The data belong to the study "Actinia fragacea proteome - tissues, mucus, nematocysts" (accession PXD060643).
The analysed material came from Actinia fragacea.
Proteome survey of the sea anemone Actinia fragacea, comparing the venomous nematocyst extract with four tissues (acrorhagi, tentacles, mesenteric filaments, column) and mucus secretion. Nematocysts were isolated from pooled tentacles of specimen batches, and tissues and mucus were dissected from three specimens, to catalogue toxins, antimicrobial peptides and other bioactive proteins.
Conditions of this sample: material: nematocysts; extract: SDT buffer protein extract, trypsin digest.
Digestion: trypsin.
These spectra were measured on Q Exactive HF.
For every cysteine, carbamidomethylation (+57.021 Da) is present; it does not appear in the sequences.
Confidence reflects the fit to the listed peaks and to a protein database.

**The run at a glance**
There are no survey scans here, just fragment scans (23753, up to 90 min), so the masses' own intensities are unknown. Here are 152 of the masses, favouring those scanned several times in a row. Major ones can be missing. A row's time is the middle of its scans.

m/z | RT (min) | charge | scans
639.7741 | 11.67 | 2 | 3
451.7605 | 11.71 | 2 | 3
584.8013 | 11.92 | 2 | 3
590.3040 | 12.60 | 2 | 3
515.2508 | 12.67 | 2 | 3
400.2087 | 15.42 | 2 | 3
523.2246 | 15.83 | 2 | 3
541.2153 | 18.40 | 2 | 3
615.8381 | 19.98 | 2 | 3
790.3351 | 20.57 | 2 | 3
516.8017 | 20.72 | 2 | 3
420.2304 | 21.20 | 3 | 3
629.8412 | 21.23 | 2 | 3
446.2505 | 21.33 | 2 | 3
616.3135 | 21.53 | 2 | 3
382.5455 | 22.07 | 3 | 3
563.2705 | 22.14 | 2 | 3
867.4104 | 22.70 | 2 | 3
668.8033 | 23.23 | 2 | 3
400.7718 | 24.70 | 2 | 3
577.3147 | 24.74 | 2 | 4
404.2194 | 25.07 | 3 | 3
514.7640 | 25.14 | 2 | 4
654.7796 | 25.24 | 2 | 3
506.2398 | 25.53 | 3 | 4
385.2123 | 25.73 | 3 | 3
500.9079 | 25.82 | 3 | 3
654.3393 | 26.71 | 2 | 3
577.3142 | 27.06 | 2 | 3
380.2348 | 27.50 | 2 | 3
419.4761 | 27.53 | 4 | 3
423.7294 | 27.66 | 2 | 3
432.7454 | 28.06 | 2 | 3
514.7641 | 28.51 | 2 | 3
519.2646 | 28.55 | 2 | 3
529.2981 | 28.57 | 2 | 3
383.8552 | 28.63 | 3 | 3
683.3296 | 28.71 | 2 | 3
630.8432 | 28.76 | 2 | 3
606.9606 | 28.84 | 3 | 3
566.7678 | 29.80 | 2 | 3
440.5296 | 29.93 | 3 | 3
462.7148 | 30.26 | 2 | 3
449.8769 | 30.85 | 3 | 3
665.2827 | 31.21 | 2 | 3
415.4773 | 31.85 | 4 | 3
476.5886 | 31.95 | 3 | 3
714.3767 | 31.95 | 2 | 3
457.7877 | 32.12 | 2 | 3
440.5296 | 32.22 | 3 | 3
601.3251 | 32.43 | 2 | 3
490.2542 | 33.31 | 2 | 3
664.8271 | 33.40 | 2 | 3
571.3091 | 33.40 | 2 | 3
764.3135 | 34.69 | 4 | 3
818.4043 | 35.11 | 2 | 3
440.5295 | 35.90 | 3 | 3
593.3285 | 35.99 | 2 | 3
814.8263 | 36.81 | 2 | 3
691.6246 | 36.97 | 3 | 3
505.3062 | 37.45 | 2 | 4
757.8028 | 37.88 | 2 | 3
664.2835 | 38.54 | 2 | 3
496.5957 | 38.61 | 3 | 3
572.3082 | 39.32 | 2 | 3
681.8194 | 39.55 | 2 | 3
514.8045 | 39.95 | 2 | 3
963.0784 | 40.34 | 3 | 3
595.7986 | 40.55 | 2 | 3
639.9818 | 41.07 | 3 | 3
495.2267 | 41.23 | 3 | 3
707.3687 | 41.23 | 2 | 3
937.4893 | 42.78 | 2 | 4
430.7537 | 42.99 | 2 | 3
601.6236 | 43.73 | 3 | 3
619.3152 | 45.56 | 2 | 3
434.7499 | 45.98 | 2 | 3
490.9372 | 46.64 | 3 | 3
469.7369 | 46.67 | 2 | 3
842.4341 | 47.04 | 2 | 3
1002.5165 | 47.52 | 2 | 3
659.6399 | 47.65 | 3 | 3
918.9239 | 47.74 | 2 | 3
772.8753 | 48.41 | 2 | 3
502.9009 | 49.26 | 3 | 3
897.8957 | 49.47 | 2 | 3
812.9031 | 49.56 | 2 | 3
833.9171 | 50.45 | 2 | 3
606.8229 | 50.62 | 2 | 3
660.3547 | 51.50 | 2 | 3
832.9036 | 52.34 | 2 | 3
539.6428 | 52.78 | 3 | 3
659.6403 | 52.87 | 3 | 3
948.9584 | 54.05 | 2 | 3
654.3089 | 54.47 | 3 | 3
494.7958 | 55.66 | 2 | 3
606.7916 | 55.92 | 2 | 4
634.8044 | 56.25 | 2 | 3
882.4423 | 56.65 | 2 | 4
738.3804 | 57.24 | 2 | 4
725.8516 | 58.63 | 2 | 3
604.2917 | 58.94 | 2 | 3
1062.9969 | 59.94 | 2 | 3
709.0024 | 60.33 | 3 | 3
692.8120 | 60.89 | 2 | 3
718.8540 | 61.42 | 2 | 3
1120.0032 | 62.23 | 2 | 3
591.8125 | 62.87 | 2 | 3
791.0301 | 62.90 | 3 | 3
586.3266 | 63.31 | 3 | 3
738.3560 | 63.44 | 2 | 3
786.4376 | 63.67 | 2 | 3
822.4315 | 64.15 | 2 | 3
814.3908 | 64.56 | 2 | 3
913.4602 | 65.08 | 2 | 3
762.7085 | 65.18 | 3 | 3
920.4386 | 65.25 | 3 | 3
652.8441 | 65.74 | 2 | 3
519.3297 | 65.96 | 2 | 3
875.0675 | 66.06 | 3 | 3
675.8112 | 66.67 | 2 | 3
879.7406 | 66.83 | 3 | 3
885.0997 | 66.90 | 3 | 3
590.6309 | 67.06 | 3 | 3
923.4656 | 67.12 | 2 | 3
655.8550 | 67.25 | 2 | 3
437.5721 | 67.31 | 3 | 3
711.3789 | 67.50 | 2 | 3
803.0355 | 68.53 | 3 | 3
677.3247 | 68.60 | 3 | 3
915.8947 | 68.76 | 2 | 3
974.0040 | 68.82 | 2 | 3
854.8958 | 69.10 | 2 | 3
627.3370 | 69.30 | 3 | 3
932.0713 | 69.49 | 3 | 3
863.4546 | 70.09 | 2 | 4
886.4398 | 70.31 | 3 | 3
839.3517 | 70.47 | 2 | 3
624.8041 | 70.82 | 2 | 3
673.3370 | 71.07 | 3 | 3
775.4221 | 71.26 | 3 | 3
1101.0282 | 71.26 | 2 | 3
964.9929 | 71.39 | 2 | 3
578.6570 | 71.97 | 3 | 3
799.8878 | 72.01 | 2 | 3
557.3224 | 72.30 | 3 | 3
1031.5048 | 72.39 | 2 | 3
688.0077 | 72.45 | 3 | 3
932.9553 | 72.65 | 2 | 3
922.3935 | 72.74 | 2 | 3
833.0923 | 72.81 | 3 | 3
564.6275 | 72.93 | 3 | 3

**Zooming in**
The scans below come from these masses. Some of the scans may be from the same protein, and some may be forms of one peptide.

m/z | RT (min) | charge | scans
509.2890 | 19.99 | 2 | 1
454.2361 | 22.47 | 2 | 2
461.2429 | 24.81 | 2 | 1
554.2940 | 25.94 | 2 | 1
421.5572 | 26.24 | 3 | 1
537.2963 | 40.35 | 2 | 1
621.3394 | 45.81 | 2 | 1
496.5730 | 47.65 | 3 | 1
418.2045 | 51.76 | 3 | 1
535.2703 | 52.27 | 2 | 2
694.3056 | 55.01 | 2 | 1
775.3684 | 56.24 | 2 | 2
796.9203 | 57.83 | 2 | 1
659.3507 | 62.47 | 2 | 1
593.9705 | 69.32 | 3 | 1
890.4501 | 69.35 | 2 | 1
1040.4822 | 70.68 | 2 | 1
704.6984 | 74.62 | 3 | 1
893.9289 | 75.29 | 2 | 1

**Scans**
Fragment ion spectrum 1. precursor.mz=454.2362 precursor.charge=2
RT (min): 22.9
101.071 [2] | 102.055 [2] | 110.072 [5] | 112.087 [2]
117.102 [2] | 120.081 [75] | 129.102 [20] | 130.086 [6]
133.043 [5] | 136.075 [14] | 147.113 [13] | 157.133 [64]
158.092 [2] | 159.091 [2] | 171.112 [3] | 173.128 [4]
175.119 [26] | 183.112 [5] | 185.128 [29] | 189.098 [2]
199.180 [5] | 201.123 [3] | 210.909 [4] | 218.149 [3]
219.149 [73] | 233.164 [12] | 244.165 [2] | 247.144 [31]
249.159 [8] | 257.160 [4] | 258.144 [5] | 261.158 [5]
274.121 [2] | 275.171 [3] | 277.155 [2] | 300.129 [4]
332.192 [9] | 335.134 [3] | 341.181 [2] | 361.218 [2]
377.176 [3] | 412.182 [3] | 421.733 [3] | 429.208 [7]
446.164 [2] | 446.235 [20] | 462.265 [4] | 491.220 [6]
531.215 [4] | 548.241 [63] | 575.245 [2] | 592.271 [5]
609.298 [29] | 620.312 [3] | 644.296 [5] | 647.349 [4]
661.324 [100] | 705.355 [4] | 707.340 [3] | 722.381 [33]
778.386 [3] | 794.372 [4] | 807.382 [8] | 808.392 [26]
Identified fragments:
112.087,immonium R-NH3
120.081,immonium F
158.092,y1-NH3+
171.112,internal LG
175.119,y1+
219.149,a2+
233.164,internal FL-CO
247.144,b2+
261.158,internal FL
377.176,y3+
491.220,y4+
531.215,y5-NH3+
548.241,y5+
644.296,y6-NH3+
661.324,y6+
808.392,y7+
Hits:
- VFLGNSDR, 0.99
Protein: Uncharacterized protein LOC116297801 (LOC116297801, A0A6P8I9V9, Actinia tenebrosa)
Likely co-fragmented peptide: ALLYNGQK/2 at m/z 453.76, with y1+ 147.113, b2+ 185.128, y2+ 275.171, y3+ 332.192, y4+ 446.235, y5+ 609.298, y6+ 722.381

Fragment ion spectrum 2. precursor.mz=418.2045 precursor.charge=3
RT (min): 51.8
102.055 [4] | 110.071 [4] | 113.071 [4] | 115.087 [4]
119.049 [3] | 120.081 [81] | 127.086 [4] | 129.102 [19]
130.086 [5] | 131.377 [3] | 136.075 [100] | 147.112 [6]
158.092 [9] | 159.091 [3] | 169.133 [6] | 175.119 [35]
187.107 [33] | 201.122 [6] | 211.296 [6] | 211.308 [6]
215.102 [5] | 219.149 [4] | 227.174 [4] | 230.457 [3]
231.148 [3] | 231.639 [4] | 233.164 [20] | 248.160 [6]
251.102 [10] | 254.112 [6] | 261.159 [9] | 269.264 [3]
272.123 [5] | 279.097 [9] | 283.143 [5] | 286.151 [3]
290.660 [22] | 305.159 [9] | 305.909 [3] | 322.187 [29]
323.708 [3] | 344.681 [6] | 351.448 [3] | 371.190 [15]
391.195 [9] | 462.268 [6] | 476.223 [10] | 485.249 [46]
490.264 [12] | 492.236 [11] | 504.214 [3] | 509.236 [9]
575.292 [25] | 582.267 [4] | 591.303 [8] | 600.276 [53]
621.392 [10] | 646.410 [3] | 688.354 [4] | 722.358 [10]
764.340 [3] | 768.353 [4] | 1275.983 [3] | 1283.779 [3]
Identified fragments:
120.081,immonium F
136.075,immonium Y
158.092,y1-NH3+
175.119,y1+
187.107,internal DV-CO
215.102,internal DV
251.102,internal YD-CO
279.097,internal YD
305.159,y2-NH3+
322.187,y2+
391.195,b3+
462.268,a4+
485.249,y3+
490.264,b4+
582.267,y4-H2O+
600.276,y4+
768.353,b6+
Hits:
- FKDVYDYFR, 0.99
Protein: Protein farnesyltransferase/geranylgeranyltransferase type-1 subunit alpha (LOC116308426, A0A6P8J3W0, Actinia tenebrosa)

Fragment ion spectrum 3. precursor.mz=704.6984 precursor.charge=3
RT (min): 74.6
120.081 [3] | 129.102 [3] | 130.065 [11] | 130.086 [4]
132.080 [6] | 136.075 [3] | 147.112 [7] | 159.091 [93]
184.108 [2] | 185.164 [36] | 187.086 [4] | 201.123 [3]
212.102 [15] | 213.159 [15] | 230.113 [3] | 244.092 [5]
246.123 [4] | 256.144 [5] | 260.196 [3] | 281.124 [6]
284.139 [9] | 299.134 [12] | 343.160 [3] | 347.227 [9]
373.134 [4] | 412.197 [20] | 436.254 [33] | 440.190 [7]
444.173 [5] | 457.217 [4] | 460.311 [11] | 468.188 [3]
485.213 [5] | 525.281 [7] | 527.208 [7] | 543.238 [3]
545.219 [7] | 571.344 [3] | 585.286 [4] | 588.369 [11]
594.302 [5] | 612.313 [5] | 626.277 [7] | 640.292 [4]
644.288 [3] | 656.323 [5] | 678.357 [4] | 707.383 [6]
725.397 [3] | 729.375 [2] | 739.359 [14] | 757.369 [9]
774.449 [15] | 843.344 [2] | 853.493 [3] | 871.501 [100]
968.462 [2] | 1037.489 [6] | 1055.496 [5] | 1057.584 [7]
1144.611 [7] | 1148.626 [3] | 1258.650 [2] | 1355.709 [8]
Identified fragments: -
Hits: unidentified

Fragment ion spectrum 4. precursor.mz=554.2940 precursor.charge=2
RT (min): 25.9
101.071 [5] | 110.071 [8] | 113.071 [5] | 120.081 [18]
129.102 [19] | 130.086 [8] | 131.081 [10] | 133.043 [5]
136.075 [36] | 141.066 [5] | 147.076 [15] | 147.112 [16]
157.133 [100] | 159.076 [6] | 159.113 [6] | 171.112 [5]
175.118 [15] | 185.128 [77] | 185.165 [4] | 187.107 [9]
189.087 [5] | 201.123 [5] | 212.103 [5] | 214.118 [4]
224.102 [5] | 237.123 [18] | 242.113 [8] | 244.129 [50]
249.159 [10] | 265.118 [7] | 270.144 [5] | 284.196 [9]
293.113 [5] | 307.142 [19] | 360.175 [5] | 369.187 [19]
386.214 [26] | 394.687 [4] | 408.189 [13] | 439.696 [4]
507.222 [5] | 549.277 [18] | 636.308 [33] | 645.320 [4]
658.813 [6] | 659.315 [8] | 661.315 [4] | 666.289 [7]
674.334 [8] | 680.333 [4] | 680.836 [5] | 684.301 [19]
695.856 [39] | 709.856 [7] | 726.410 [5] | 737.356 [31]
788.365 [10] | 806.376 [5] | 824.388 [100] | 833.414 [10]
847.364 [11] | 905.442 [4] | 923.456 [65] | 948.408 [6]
Identified fragments:
136.075,immonium Y
157.133,a2+
159.113,internal VS-CO
175.118,y1+
185.128,b2+
187.107,internal VS
189.087,internal ST
212.103,internal PN
284.196,b3+
360.175,y6-H2O++
386.214,y3+
549.277,y4+
636.308,y5+
737.356,y6+
806.376,y7-H2O+
824.388,y7+
905.442,y8-H2O+
923.456,y8+
Hits:
- AIVSTSYPNR, 0.99
Protein: Uncharacterized protein LOC116297801 (LOC116297801, A0A6P8I9V9, Actinia tenebrosa)

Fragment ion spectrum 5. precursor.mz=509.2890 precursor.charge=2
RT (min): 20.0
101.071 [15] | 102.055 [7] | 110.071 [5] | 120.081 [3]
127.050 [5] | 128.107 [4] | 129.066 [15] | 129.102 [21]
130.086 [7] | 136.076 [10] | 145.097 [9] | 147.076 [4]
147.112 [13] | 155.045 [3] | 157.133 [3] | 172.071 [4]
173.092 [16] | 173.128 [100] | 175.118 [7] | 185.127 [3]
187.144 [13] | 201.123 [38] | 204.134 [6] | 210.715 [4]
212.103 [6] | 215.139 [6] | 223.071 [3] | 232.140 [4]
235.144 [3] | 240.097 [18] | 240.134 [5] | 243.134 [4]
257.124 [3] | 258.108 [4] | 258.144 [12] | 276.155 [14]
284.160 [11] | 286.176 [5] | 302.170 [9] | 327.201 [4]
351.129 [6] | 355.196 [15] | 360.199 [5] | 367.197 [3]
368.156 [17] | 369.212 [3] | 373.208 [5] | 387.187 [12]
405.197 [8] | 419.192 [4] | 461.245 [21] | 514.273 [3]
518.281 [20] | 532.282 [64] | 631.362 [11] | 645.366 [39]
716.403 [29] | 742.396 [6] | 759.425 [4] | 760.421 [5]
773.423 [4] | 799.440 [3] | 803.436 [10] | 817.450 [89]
Identified fragments:
101.071,immonium Q
175.118,y1+
187.144,a2+
215.139,b2+
232.140,y2+
360.199,y3+
369.212,b4-H2O+
461.245,y4+
514.273,y5-H2O+
532.282,y5+
803.436,y8+
Hits:
- TITAVATQGR, 0.98
Protein: Uncharacterized protein LOC116297801 (LOC116297801, A0A6P8I9V9, Actinia tenebrosa)

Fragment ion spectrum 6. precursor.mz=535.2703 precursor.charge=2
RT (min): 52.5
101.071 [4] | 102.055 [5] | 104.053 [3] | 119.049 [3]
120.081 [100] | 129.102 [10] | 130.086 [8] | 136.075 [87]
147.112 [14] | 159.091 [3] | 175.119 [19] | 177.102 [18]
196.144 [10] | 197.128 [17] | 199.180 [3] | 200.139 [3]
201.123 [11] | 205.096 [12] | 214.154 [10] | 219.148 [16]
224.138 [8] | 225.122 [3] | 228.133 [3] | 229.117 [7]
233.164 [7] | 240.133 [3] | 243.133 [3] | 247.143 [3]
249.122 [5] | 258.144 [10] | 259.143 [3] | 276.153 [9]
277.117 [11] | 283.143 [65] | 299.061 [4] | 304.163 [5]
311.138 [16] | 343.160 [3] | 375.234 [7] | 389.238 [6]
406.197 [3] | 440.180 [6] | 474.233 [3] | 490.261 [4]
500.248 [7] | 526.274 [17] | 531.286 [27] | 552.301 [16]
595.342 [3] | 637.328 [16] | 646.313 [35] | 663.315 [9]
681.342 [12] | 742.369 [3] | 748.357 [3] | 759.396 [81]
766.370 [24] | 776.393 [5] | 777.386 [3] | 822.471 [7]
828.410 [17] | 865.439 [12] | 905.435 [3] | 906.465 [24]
Identified fragments:
102.055,immonium E
120.081,immonium F
136.075,immonium Y
175.119,y1+
200.139,internal NL-CO
201.123,internal LD-CO
225.122,internal LE-H2O
228.133,internal NL
229.117,internal LD
243.133,internal LE
283.143,a2+
304.163,y2+
311.138,b2+
343.160,internal LDN
531.286,y4+
646.313,y5+
742.369,y6-NH3+
748.357,b6-H2O+
759.396,y6+
766.370,b6+
906.465,y7+
Hits:
- YFLDNLER, 0.95
Protein: Guanine nucleotide-binding protein subunit alpha-12-like (LOC116298423, A0A6P8I5V9, Actinia tenebrosa)
Likely co-fragmented peptide: GFVEFDVTR/2 at m/z 535.27, with b2+ 205.096, y3+ 375.234, y4+ 490.261, y5+ 637.328, y7+ 865.439

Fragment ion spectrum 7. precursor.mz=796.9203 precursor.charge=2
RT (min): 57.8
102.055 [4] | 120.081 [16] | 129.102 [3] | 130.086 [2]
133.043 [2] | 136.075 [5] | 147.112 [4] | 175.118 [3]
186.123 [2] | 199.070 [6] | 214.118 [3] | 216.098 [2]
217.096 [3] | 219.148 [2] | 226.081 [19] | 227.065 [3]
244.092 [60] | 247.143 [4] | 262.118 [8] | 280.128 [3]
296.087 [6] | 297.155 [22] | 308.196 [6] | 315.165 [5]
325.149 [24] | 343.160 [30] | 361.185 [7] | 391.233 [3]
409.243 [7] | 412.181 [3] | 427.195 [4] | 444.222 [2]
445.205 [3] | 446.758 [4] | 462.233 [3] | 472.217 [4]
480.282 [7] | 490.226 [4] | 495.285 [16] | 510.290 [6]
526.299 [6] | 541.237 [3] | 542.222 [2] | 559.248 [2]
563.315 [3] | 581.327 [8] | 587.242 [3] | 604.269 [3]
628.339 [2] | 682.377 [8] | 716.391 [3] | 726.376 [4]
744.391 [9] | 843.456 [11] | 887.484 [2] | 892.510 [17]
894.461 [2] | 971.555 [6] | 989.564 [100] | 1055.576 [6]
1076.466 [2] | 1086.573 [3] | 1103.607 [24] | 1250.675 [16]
Identified fragments:
102.055,a1+
120.081,immonium F
129.102,y1-H2O+
130.086,y1-NH3+
136.075,immonium Y
147.112,y1+
186.123,internal NV-CO
214.118,internal NV
216.098,a2+
219.148,internal VF-CO
226.081,b2-H2O+
227.065,b2-NH3+
244.092,b2+
247.143,internal VF
262.118,internal FN
308.196,internal PPI
315.165,a3+
325.149,b3-H2O+
343.160,b3+
361.185,internal NVF
391.233,y3-H2O+
409.243,y3+
446.758,y8++
462.233,a4+
472.217,b4-H2O+
480.282,internal PPITA
490.226,b4+
495.285,y9++
510.290,y4+
563.315,y5-H2O+
581.327,y5+
587.242,b5-NH3+
604.269,b5+
682.377,y6+
892.510,y8+
971.555,y9-H2O+
989.564,y9+
1086.573,y10-NH3+
1103.607,y10+
1250.675,y11+
Hits:
- ENVFNPPITATYVK, 0.99
Protein: Uncharacterized protein LOC116297801 (LOC116297801, A0A6P8I9V9, Actinia tenebrosa)

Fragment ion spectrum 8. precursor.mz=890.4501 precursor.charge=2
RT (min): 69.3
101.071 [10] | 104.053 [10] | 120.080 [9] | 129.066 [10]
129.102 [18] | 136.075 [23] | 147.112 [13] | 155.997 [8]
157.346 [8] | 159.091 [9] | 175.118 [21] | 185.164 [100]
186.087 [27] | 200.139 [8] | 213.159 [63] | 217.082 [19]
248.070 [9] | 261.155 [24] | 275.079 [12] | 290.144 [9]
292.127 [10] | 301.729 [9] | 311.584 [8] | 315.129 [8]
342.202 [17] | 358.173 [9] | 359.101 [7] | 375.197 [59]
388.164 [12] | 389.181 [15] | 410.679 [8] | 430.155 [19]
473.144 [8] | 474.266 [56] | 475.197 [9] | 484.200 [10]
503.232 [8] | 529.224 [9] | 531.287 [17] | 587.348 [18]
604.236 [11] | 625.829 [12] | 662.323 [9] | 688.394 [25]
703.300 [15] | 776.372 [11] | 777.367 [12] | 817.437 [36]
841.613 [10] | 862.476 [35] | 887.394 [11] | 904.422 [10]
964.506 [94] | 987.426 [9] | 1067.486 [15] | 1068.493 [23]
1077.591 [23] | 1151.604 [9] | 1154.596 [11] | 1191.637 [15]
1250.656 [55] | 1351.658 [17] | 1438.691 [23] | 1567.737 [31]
Identified fragments:
120.080,immonium F
129.102,y1-H2O+
147.112,y1+
185.164,a2+
213.159,b2+
217.082,internal ES
248.070,internal SC
261.155,y2+
275.079,internal CN
342.202,b3+
358.173,y3-NH3+
375.197,y3+
388.164,internal CNI
474.266,y4+
475.197,internal SCNI
587.348,y5+
688.394,y6+
703.300,b6+
817.437,y7+
964.506,y8+
1077.591,y9+
1191.637,y10+
1351.658,y11+
1438.691,y12+
1567.737,y13+
Hits:
- LVESCNIFETIVNNK, 0.99
Protein: Guanine nucleotide-binding protein subunit alpha-12-like (LOC116298423, A0A6P8I5V9, Actinia tenebrosa)

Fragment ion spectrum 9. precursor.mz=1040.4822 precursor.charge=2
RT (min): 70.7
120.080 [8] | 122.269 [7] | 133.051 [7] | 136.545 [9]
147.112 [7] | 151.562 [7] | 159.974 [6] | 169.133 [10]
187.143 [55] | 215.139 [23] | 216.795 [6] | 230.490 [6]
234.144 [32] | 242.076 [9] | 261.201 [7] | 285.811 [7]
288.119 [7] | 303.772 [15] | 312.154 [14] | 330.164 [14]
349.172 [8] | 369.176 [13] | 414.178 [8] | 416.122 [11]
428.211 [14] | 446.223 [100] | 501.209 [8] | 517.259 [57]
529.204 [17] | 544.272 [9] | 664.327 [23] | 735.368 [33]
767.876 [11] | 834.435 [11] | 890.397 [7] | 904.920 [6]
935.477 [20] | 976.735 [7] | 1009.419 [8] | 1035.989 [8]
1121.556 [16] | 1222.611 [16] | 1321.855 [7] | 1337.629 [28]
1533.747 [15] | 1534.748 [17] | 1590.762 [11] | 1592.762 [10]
Identified fragments:
120.080,immonium F
147.112,y1+
187.143,a2+
215.139,b2+
234.144,y2+
312.154,b3-H2O+
330.164,b3+
349.172,y3+
369.176,internal GPVD
414.178,internal CGPV
428.211,y4-H2O+
446.223,y4+
517.259,y5+
529.204,b5-H2O+
664.327,y6+
735.368,y7+
834.435,y8+
935.477,y9+
1121.556,y10+
1222.611,y11+
1337.629,y12+
1533.747,y14+
1534.748,y14+ M+1
1590.762,y15+
Hits:
- TIDCGPVDTWTVAFAPDSK, 0.90
Protein: WD repeat-containing protein 61-like (LOC116307214, A0A6P8J5N8, Actinia tenebrosa)

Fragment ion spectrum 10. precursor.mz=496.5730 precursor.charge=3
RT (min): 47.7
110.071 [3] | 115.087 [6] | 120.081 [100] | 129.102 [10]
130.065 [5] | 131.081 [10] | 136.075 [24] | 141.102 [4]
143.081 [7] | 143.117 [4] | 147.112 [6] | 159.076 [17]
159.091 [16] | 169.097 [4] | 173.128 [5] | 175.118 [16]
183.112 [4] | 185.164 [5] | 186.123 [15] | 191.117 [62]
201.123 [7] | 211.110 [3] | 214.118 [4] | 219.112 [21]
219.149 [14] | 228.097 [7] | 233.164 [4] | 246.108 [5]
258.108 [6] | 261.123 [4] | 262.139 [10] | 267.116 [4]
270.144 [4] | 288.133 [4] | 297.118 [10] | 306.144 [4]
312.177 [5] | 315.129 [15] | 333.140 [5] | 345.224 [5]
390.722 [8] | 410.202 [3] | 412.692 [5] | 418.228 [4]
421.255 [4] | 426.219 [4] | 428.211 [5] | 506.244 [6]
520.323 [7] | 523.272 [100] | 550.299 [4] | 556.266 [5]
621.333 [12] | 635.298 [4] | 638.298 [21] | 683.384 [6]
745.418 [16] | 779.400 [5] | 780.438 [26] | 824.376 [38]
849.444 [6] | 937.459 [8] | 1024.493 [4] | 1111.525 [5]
Identified fragments:
110.071,immonium H
120.081,immonium F
131.081,internal SA-CO
159.076,internal SA
159.091,immonium W
173.128,internal SI-CO
175.118,y1+
183.112,internal SI-H2O
191.117,a2+
201.123,internal SI
219.112,b2+
228.097,internal SAS-H2O
246.108,internal SAS
262.139,y4++
288.133,b3-H2O+
306.144,b3+
312.177,y2+
333.140,internal SASS
412.692,y6++
426.219,y3+
506.244,y4-NH3+
523.272,y4+
556.266,y9++
635.298,y11++
638.298,y5+
824.376,y6+
937.459,y7+
1024.493,y8+
1111.525,y9+
Hits:
- AFSASSIWDPNHR, 0.99
Protein: Uncharacterized protein LOC116297801 (LOC116297801, A0A6P8I9V9, Actinia tenebrosa)

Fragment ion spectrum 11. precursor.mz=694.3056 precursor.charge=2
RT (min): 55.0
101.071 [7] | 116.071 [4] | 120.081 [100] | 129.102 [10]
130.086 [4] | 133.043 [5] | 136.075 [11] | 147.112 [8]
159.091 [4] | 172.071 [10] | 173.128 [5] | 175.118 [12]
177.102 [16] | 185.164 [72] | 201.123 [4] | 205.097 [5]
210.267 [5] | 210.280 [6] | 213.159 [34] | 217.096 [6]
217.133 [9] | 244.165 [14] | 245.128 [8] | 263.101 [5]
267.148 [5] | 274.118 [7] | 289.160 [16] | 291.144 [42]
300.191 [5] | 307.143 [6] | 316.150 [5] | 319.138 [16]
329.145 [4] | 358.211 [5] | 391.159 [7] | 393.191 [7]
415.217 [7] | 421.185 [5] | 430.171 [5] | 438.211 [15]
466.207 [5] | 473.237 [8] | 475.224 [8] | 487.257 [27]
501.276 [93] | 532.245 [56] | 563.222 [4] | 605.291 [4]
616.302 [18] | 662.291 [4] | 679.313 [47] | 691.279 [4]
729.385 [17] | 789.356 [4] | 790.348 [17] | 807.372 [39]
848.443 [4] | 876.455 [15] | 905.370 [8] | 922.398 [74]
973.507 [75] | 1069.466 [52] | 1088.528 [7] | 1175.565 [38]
Identified fragments:
101.071,immonium Q
120.081,immonium F
172.071,b3+
175.118,y1+
177.102,internal GF-CO
205.097,internal GF
263.101,internal FD
289.160,y2+
291.144,a4+
319.138,b4+
391.159,internal FDQ
438.211,a5+
466.207,b5+
475.224,y4+
532.245,y5+
563.222,b6-H2O+
662.291,y6-NH3+
679.313,y6+
691.279,b7-H2O+
789.356,y7-H2O+
790.348,y7-NH3+
807.372,y7+
905.370,y8-NH3+
922.398,y8+
1069.466,y9+
Hits:
- GGGFFDQFGGENR, 0.99
Protein: Eukaryotic translation initiation factor 4H (LOC116308082, A0A6P8J947, Actinia tenebrosa)
Likely co-fragmented peptide: VISDPFIDPSAAR/2 at m/z 694.36, with b2+ 213.159, b3+ 300.191, b4+ 415.217, y5+ 501.276, y6+ 616.302, y7+ 729.385, y8+ 876.455, y9+ 973.507, y10+ 1088.528, y11+ 1175.565

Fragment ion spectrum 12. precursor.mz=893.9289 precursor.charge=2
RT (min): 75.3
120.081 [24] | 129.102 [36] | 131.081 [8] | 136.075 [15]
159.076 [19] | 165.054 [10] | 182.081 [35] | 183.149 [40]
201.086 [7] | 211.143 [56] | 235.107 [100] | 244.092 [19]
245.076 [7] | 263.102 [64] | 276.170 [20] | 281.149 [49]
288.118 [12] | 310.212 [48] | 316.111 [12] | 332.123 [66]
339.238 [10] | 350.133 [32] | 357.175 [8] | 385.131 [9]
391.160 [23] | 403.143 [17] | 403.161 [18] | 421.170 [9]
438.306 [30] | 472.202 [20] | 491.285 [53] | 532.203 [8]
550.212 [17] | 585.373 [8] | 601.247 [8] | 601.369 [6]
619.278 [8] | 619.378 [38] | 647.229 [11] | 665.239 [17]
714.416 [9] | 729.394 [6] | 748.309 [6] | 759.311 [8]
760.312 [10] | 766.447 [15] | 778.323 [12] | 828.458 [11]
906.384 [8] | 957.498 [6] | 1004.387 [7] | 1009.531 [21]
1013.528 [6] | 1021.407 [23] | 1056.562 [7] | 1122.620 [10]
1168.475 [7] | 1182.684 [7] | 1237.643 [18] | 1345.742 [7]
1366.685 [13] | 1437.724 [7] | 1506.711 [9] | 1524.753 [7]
Identified fragments:
120.081,immonium F
131.081,internal SA-CO
136.075,immonium Y
159.076,internal SA
182.081,y1+
183.149,internal PI-CO
201.086,internal AE
211.143,internal PI
235.107,a2+
244.092,internal NE
245.076,internal ED
263.102,b2+
276.170,internal FK
281.149,y2+
288.118,internal SAE
310.212,internal PIV
316.111,internal AED
332.123,b3-H2O+
339.238,internal KPI
350.133,b3+
357.175,internal LNE
391.160,internal NEF
403.143,internal SAED
403.161,b4-H2O+
421.170,b4+
438.306,internal KPIV
472.202,internal EDLN
491.285,y4+
532.203,b5-H2O+
550.212,b5+
619.378,y5+
647.229,b6-H2O+
665.239,b6+
760.312,b7-H2O+
766.447,y6+
778.323,b7+
1004.387,b9-NH3+
1009.531,y8+
1021.407,b9+
1122.620,y9+
1168.475,b10+
1237.643,y10+
1366.685,y11+
1437.724,y12+
1506.711,b13+
1524.753,y13+
Hits:
- DFSAEDLNEFKPIVY, 0.99
Protein: Guanine nucleotide-binding protein subunit alpha-12-like (LOC116298423, A0A6P8I5V9, Actinia tenebrosa)

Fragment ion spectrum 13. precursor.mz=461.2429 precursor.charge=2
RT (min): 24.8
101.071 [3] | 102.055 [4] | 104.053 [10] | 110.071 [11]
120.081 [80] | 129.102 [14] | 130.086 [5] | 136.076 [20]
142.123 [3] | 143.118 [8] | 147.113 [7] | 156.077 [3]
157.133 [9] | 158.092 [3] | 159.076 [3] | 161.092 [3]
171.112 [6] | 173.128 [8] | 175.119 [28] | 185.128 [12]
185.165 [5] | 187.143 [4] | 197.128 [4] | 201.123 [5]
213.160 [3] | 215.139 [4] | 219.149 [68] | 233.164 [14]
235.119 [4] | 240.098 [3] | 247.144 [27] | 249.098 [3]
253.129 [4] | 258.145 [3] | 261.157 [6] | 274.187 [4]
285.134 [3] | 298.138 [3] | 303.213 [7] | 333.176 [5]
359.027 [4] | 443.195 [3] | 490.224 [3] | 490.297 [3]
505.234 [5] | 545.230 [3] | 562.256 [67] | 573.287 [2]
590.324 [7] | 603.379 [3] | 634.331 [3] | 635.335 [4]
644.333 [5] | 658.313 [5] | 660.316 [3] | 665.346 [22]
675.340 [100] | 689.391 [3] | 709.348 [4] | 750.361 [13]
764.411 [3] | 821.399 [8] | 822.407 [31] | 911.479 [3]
Identified fragments:
120.081,immonium F
143.118,internal LG-CO
158.092,y1-NH3+
171.112,internal LG
175.119,y1+
219.149,a2+
233.164,internal FL-CO
247.144,b2+
261.157,internal FL
505.234,y4+
545.230,y5-NH3+
562.256,y5+
658.313,y6-NH3+
675.340,y6+
822.407,y7+
Hits:
- VFLGNTDR, 0.99
Protein: Uncharacterized protein LOC116297801 (LOC116297801, A0A6P8I9V9, Actinia tenebrosa)

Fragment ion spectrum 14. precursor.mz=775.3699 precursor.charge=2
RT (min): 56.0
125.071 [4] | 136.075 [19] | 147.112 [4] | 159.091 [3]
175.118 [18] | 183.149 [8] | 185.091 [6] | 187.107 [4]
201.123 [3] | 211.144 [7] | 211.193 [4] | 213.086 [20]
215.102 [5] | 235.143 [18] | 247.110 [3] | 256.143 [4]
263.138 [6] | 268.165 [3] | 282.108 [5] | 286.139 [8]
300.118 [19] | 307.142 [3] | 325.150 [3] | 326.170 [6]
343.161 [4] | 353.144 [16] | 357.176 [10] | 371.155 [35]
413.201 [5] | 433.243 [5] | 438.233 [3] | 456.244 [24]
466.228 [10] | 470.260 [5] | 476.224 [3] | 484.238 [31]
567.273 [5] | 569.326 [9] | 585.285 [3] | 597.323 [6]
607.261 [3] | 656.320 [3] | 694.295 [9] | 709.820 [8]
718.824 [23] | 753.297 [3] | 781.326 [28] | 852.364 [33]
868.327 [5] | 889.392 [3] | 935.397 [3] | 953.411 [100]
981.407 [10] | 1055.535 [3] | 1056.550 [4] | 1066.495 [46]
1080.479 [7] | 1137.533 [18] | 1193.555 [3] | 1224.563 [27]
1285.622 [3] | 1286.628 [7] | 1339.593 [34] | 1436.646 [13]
Identified fragments:
159.091,immonium W
175.118,y1+
183.149,a2+
185.091,internal PD-CO
211.144,b2+
213.086,internal PD
282.108,internal PDS-H2O
300.118,internal PDS
326.170,b3+
371.155,internal PDSA
413.201,b4+
456.244,a5+
466.228,b5-H2O+
476.224,y3+
484.238,b5+
569.326,a6+
585.285,internal PDSAIT
597.323,b6+
607.261,y4+
694.295,y5+
709.820,y13-H2O++
718.824,y13++
781.326,y6+
852.364,y7+
935.397,y8-H2O+
953.411,y8+
1066.495,y9+
1137.533,y10+
1224.563,y11+
1339.593,y12+
1436.646,y13+
Hits:
- IPDSAITASSMWDR, 0.99
Protein: Uncharacterized protein LOC116297801 (LOC116297801, A0A6P8I9V9, Actinia tenebrosa)

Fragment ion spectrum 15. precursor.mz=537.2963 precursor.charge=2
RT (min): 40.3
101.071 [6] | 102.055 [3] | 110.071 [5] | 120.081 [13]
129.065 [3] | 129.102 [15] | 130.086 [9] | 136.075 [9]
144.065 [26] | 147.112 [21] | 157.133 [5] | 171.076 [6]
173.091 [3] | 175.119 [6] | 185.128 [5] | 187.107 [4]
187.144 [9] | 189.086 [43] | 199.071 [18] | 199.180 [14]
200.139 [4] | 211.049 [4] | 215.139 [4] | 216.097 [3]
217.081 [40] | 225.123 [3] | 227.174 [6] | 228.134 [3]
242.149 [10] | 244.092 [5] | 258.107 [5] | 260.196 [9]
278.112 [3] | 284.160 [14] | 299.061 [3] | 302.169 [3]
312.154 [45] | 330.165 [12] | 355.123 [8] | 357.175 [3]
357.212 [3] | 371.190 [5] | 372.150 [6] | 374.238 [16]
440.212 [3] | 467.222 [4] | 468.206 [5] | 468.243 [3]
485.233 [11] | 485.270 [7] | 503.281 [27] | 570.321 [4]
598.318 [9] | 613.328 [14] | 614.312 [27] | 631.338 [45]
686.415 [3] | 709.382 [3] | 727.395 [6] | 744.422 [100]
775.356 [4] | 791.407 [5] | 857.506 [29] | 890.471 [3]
Identified fragments:
101.071,immonium Q
102.055,immonium E
129.102,y1-H2O+
130.086,y1-NH3+
147.112,y1+
187.144,internal TI-CO
189.086,a2+
199.071,b2-H2O+
199.180,internal IL-CO
200.139,internal NL-CO
215.139,internal TI
216.097,internal EN-CO
217.081,b2+
227.174,internal IL
228.134,internal NL
242.149,internal LQ
244.092,internal EN
258.107,internal QE
260.196,y2+
302.169,a3+
312.154,b3-H2O+
330.165,b3+
357.175,internal ENL
357.212,y3-NH3+
371.190,internal LQE
372.150,internal QEN
374.238,y3+
485.233,internal LQEN
485.270,y4-H2O+
503.281,y4+
613.328,y5-H2O+
614.312,y5-NH3+
631.338,y5+
727.395,y6-NH3+
744.422,y6+
857.506,y7+
Hits:
- DTILQENLK, 0.99
Protein: Guanine nucleotide-binding protein subunit alpha-12-like (LOC116298423, A0A6P8I5V9, Actinia tenebrosa)

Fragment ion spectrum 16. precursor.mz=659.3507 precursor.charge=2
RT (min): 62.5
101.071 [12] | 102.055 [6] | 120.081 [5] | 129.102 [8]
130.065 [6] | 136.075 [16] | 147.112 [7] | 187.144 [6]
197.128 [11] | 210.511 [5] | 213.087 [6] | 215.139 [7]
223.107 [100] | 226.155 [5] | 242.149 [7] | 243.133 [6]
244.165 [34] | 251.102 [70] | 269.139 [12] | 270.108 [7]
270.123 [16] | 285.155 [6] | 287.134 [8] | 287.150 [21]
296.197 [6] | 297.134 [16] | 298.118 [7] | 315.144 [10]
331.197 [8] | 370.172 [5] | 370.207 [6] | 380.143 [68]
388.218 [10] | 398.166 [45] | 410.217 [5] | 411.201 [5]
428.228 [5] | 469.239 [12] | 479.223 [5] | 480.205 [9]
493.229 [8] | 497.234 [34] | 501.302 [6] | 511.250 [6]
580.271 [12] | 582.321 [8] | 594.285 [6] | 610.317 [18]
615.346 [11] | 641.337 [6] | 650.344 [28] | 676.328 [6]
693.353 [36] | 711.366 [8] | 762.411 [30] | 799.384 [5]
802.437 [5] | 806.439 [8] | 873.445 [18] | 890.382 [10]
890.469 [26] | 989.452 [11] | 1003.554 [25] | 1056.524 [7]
Identified fragments:
101.071,a1+
120.081,immonium F
129.102,y1-H2O+
147.112,y1+
226.155,y2-H2O+
242.149,y5-H2O++
244.165,y2+
285.155,internal NLG
287.150,a2+
297.134,b2-H2O+
298.118,b2-NH3+
315.144,b2+
331.197,y3+
370.207,y4-H2O+
388.218,y4+
410.217,b3-H2O+
411.201,b3-NH3+
428.228,b3+
501.302,y5+
615.346,y6+
650.344,parent-H2O++
762.411,y7+
799.384,b6-H2O+
873.445,y8-NH3+
890.469,y8+
1003.554,y9+
1056.524,b9-H2O+
Hits:
- QWIQFNLGSPK, 0.99
Protein: Uncharacterized protein LOC116297801 (LOC116297801, A0A6P8I9V9, Actinia tenebrosa)

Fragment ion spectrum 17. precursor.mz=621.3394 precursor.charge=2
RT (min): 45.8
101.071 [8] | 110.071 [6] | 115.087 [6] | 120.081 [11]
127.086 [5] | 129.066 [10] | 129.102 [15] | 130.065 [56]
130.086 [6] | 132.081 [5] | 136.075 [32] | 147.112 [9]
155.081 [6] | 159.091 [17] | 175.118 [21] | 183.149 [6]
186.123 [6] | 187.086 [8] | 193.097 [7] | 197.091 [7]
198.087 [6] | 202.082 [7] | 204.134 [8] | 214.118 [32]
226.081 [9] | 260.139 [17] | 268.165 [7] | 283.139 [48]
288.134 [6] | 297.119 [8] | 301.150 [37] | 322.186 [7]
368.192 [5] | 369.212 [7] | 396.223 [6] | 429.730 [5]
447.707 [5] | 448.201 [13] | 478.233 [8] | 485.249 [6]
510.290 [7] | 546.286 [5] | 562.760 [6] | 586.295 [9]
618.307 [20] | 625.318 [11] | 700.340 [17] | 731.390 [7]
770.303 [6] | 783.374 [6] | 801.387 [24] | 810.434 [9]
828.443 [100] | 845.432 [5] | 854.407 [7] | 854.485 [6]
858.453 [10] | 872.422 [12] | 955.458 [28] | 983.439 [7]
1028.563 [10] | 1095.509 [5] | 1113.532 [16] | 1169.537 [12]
Identified fragments:
129.102,y1-H2O+
130.086,y1-NH3+
147.112,y1+
186.123,a2+
197.091,b2-NH3+
204.134,y2+
214.118,b2+
268.165,internal PLG
283.139,b3-H2O+
301.150,b3+
396.223,b4-H2O+
448.201,y4+
510.290,internal PLGLE
618.307,y6+
625.318,internal PLGLED
731.390,y7+
810.434,y8-H2O+
828.443,y8+
1028.563,y10+
Hits:
- VNSIPLGLEDGK, 0.99
Protein: Uncharacterized protein LOC116297801 (LOC116297801, A0A6P8I9V9, Actinia tenebrosa)

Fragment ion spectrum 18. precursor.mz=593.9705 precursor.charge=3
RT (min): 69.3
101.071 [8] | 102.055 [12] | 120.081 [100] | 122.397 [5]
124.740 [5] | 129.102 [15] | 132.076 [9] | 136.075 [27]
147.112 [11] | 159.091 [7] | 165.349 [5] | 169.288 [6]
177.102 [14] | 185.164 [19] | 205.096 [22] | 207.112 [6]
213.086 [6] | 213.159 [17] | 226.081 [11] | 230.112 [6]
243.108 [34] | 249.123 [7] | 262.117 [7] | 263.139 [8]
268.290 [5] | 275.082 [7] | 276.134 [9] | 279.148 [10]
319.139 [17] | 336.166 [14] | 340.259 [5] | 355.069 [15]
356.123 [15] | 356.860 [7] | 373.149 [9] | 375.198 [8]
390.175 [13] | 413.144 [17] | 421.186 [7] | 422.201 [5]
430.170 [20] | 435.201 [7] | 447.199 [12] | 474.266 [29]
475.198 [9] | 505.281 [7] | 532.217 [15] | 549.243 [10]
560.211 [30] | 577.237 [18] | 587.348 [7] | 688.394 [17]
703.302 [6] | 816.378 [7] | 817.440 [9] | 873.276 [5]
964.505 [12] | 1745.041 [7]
The same neutral mass as scan 8, at another charge and at about the same time. Shared peaks include scan 8's b6+, y1+, y3+, y4+, y5+, y6+, y7+ and y8+.
Identified fragments:
102.055,immonium E
120.081,immonium F
129.102,y1-H2O+
147.112,y1+
185.164,a2+
213.159,b2+
375.198,y3+
474.266,y4+
475.198,internal SCNI
587.348,y5+
688.394,y6+
703.302,b6+
816.378,b7+
817.440,y7+
964.505,y8+
Hits:
- LVESCNIFETIVNNK, 0.99
Protein: Guanine nucleotide-binding protein subunit alpha-12-like (LOC116298423, A0A6P8I5V9, Actinia tenebrosa)

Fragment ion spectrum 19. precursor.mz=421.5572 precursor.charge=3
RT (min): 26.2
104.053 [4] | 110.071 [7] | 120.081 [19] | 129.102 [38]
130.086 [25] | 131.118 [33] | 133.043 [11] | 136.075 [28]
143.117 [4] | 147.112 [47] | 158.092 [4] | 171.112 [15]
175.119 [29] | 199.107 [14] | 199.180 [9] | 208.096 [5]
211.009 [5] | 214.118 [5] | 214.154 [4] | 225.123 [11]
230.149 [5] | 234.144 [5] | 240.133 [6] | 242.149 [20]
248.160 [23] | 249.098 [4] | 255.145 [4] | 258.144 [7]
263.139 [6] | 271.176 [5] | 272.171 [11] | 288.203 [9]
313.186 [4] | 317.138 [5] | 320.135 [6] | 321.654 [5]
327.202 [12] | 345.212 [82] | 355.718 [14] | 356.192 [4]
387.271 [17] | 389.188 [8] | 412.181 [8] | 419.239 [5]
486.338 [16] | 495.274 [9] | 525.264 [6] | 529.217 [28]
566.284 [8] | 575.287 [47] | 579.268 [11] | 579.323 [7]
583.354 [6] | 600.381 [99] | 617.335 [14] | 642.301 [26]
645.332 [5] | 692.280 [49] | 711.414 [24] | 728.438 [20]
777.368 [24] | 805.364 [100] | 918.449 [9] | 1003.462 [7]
Identified fragments:
129.102,y1-H2O+
130.086,y1-NH3+
133.043,immonium C(cam)
136.075,immonium Y
147.112,y1+
230.149,y2-H2O+
248.160,y2+
321.654,b5++
327.202,y3-H2O+
345.212,y3+
495.274,y8++
529.217,internal CRPD
566.284,y9-H2O++
575.287,y9++
642.301,b5+
777.368,a6+
805.364,b6+
918.449,b7+
Hits:
- ICRPDYIPTK, 0.99
Protein: Guanine nucleotide-binding protein subunit alpha-12-like (LOC116298423, A0A6P8I5V9, Actinia tenebrosa)

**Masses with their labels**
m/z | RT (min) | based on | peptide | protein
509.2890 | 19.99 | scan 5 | TITAVATQGR | Uncharacterized protein LOC116297801 (A0A6P8I9V9)
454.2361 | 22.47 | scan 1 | VFLGNSDR | Uncharacterized protein LOC116297801 (A0A6P8I9V9)
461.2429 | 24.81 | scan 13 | VFLGNTDR | Uncharacterized protein LOC116297801 (A0A6P8I9V9)
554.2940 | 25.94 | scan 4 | AIVSTSYPNR | Uncharacterized protein LOC116297801 (A0A6P8I9V9)
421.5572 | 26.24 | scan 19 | ICRPDYIPTK | Guanine nucleotide-binding protein subunit alpha-12-like (A0A6P8I5V9)
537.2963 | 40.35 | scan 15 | DTILQENLK | Guanine nucleotide-binding protein subunit alpha-12-like (A0A6P8I5V9)
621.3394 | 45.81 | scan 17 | VNSIPLGLEDGK | Uncharacterized protein LOC116297801 (A0A6P8I9V9)
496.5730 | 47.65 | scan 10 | AFSASSIWDPNHR | Uncharacterized protein LOC116297801 (A0A6P8I9V9)
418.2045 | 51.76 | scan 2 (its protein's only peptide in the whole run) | FKDVYDYFR | Protein farnesyltransferase/geranylgeranyltransferase type-1 subunit alpha (A0A6P8J3W0) (rests on one peptide)
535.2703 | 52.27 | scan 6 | YFLDNLER | Guanine nucleotide-binding protein subunit alpha-12-like (A0A6P8I5V9)
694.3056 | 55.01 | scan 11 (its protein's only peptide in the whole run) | GGGFFDQFGGENR | Eukaryotic translation initiation factor 4H (A0A6P8J947) (rests on one peptide)
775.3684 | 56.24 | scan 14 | IPDSAITASSMWDR | Uncharacterized protein LOC116297801 (A0A6P8I9V9)
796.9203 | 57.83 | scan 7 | ENVFNPPITATYVK | Uncharacterized protein LOC116297801 (A0A6P8I9V9)
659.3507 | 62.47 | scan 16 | QWIQFNLGSPK | Uncharacterized protein LOC116297801 (A0A6P8I9V9)
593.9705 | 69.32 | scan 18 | LVESCNIFETIVNNK | Guanine nucleotide-binding protein subunit alpha-12-like (A0A6P8I5V9)
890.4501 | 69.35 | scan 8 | LVESCNIFETIVNNK | Guanine nucleotide-binding protein subunit alpha-12-like (A0A6P8I5V9)
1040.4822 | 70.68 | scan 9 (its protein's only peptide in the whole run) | TIDCGPVDTWTVAFAPDSK | WD repeat-containing protein 61-like (A0A6P8J5N8) (rests on one peptide)
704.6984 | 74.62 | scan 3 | unknown | -
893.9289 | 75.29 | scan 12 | DFSAEDLNEFKPIVY | Guanine nucleotide-binding protein subunit alpha-12-like (A0A6P8I5V9)

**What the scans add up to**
- Scans 1, 4, 5, 7, 10, 13, 14, 16 and 17: 9 peptides of Uncharacterized protein LOC116297801 (LOC116297801, A0A6P8I9V9, Actinia tenebrosa). These scans cover residues 4042-4049, 4160-4169, 4559-4570, 4666-4673, 4891-4903, 5087-5097, 5517-5530, 5780-5793 and 6072-6081 of its 6219 residues.
- Scans 6, 8, 12, 15, 18 and 19: 5 peptides of Guanine nucleotide-binding protein subunit alpha-12-like (LOC116298423, A0A6P8I5V9, Actinia tenebrosa). These scans cover residues 63-77, 158-175, 247-261 and 345-353 of its 358 residues.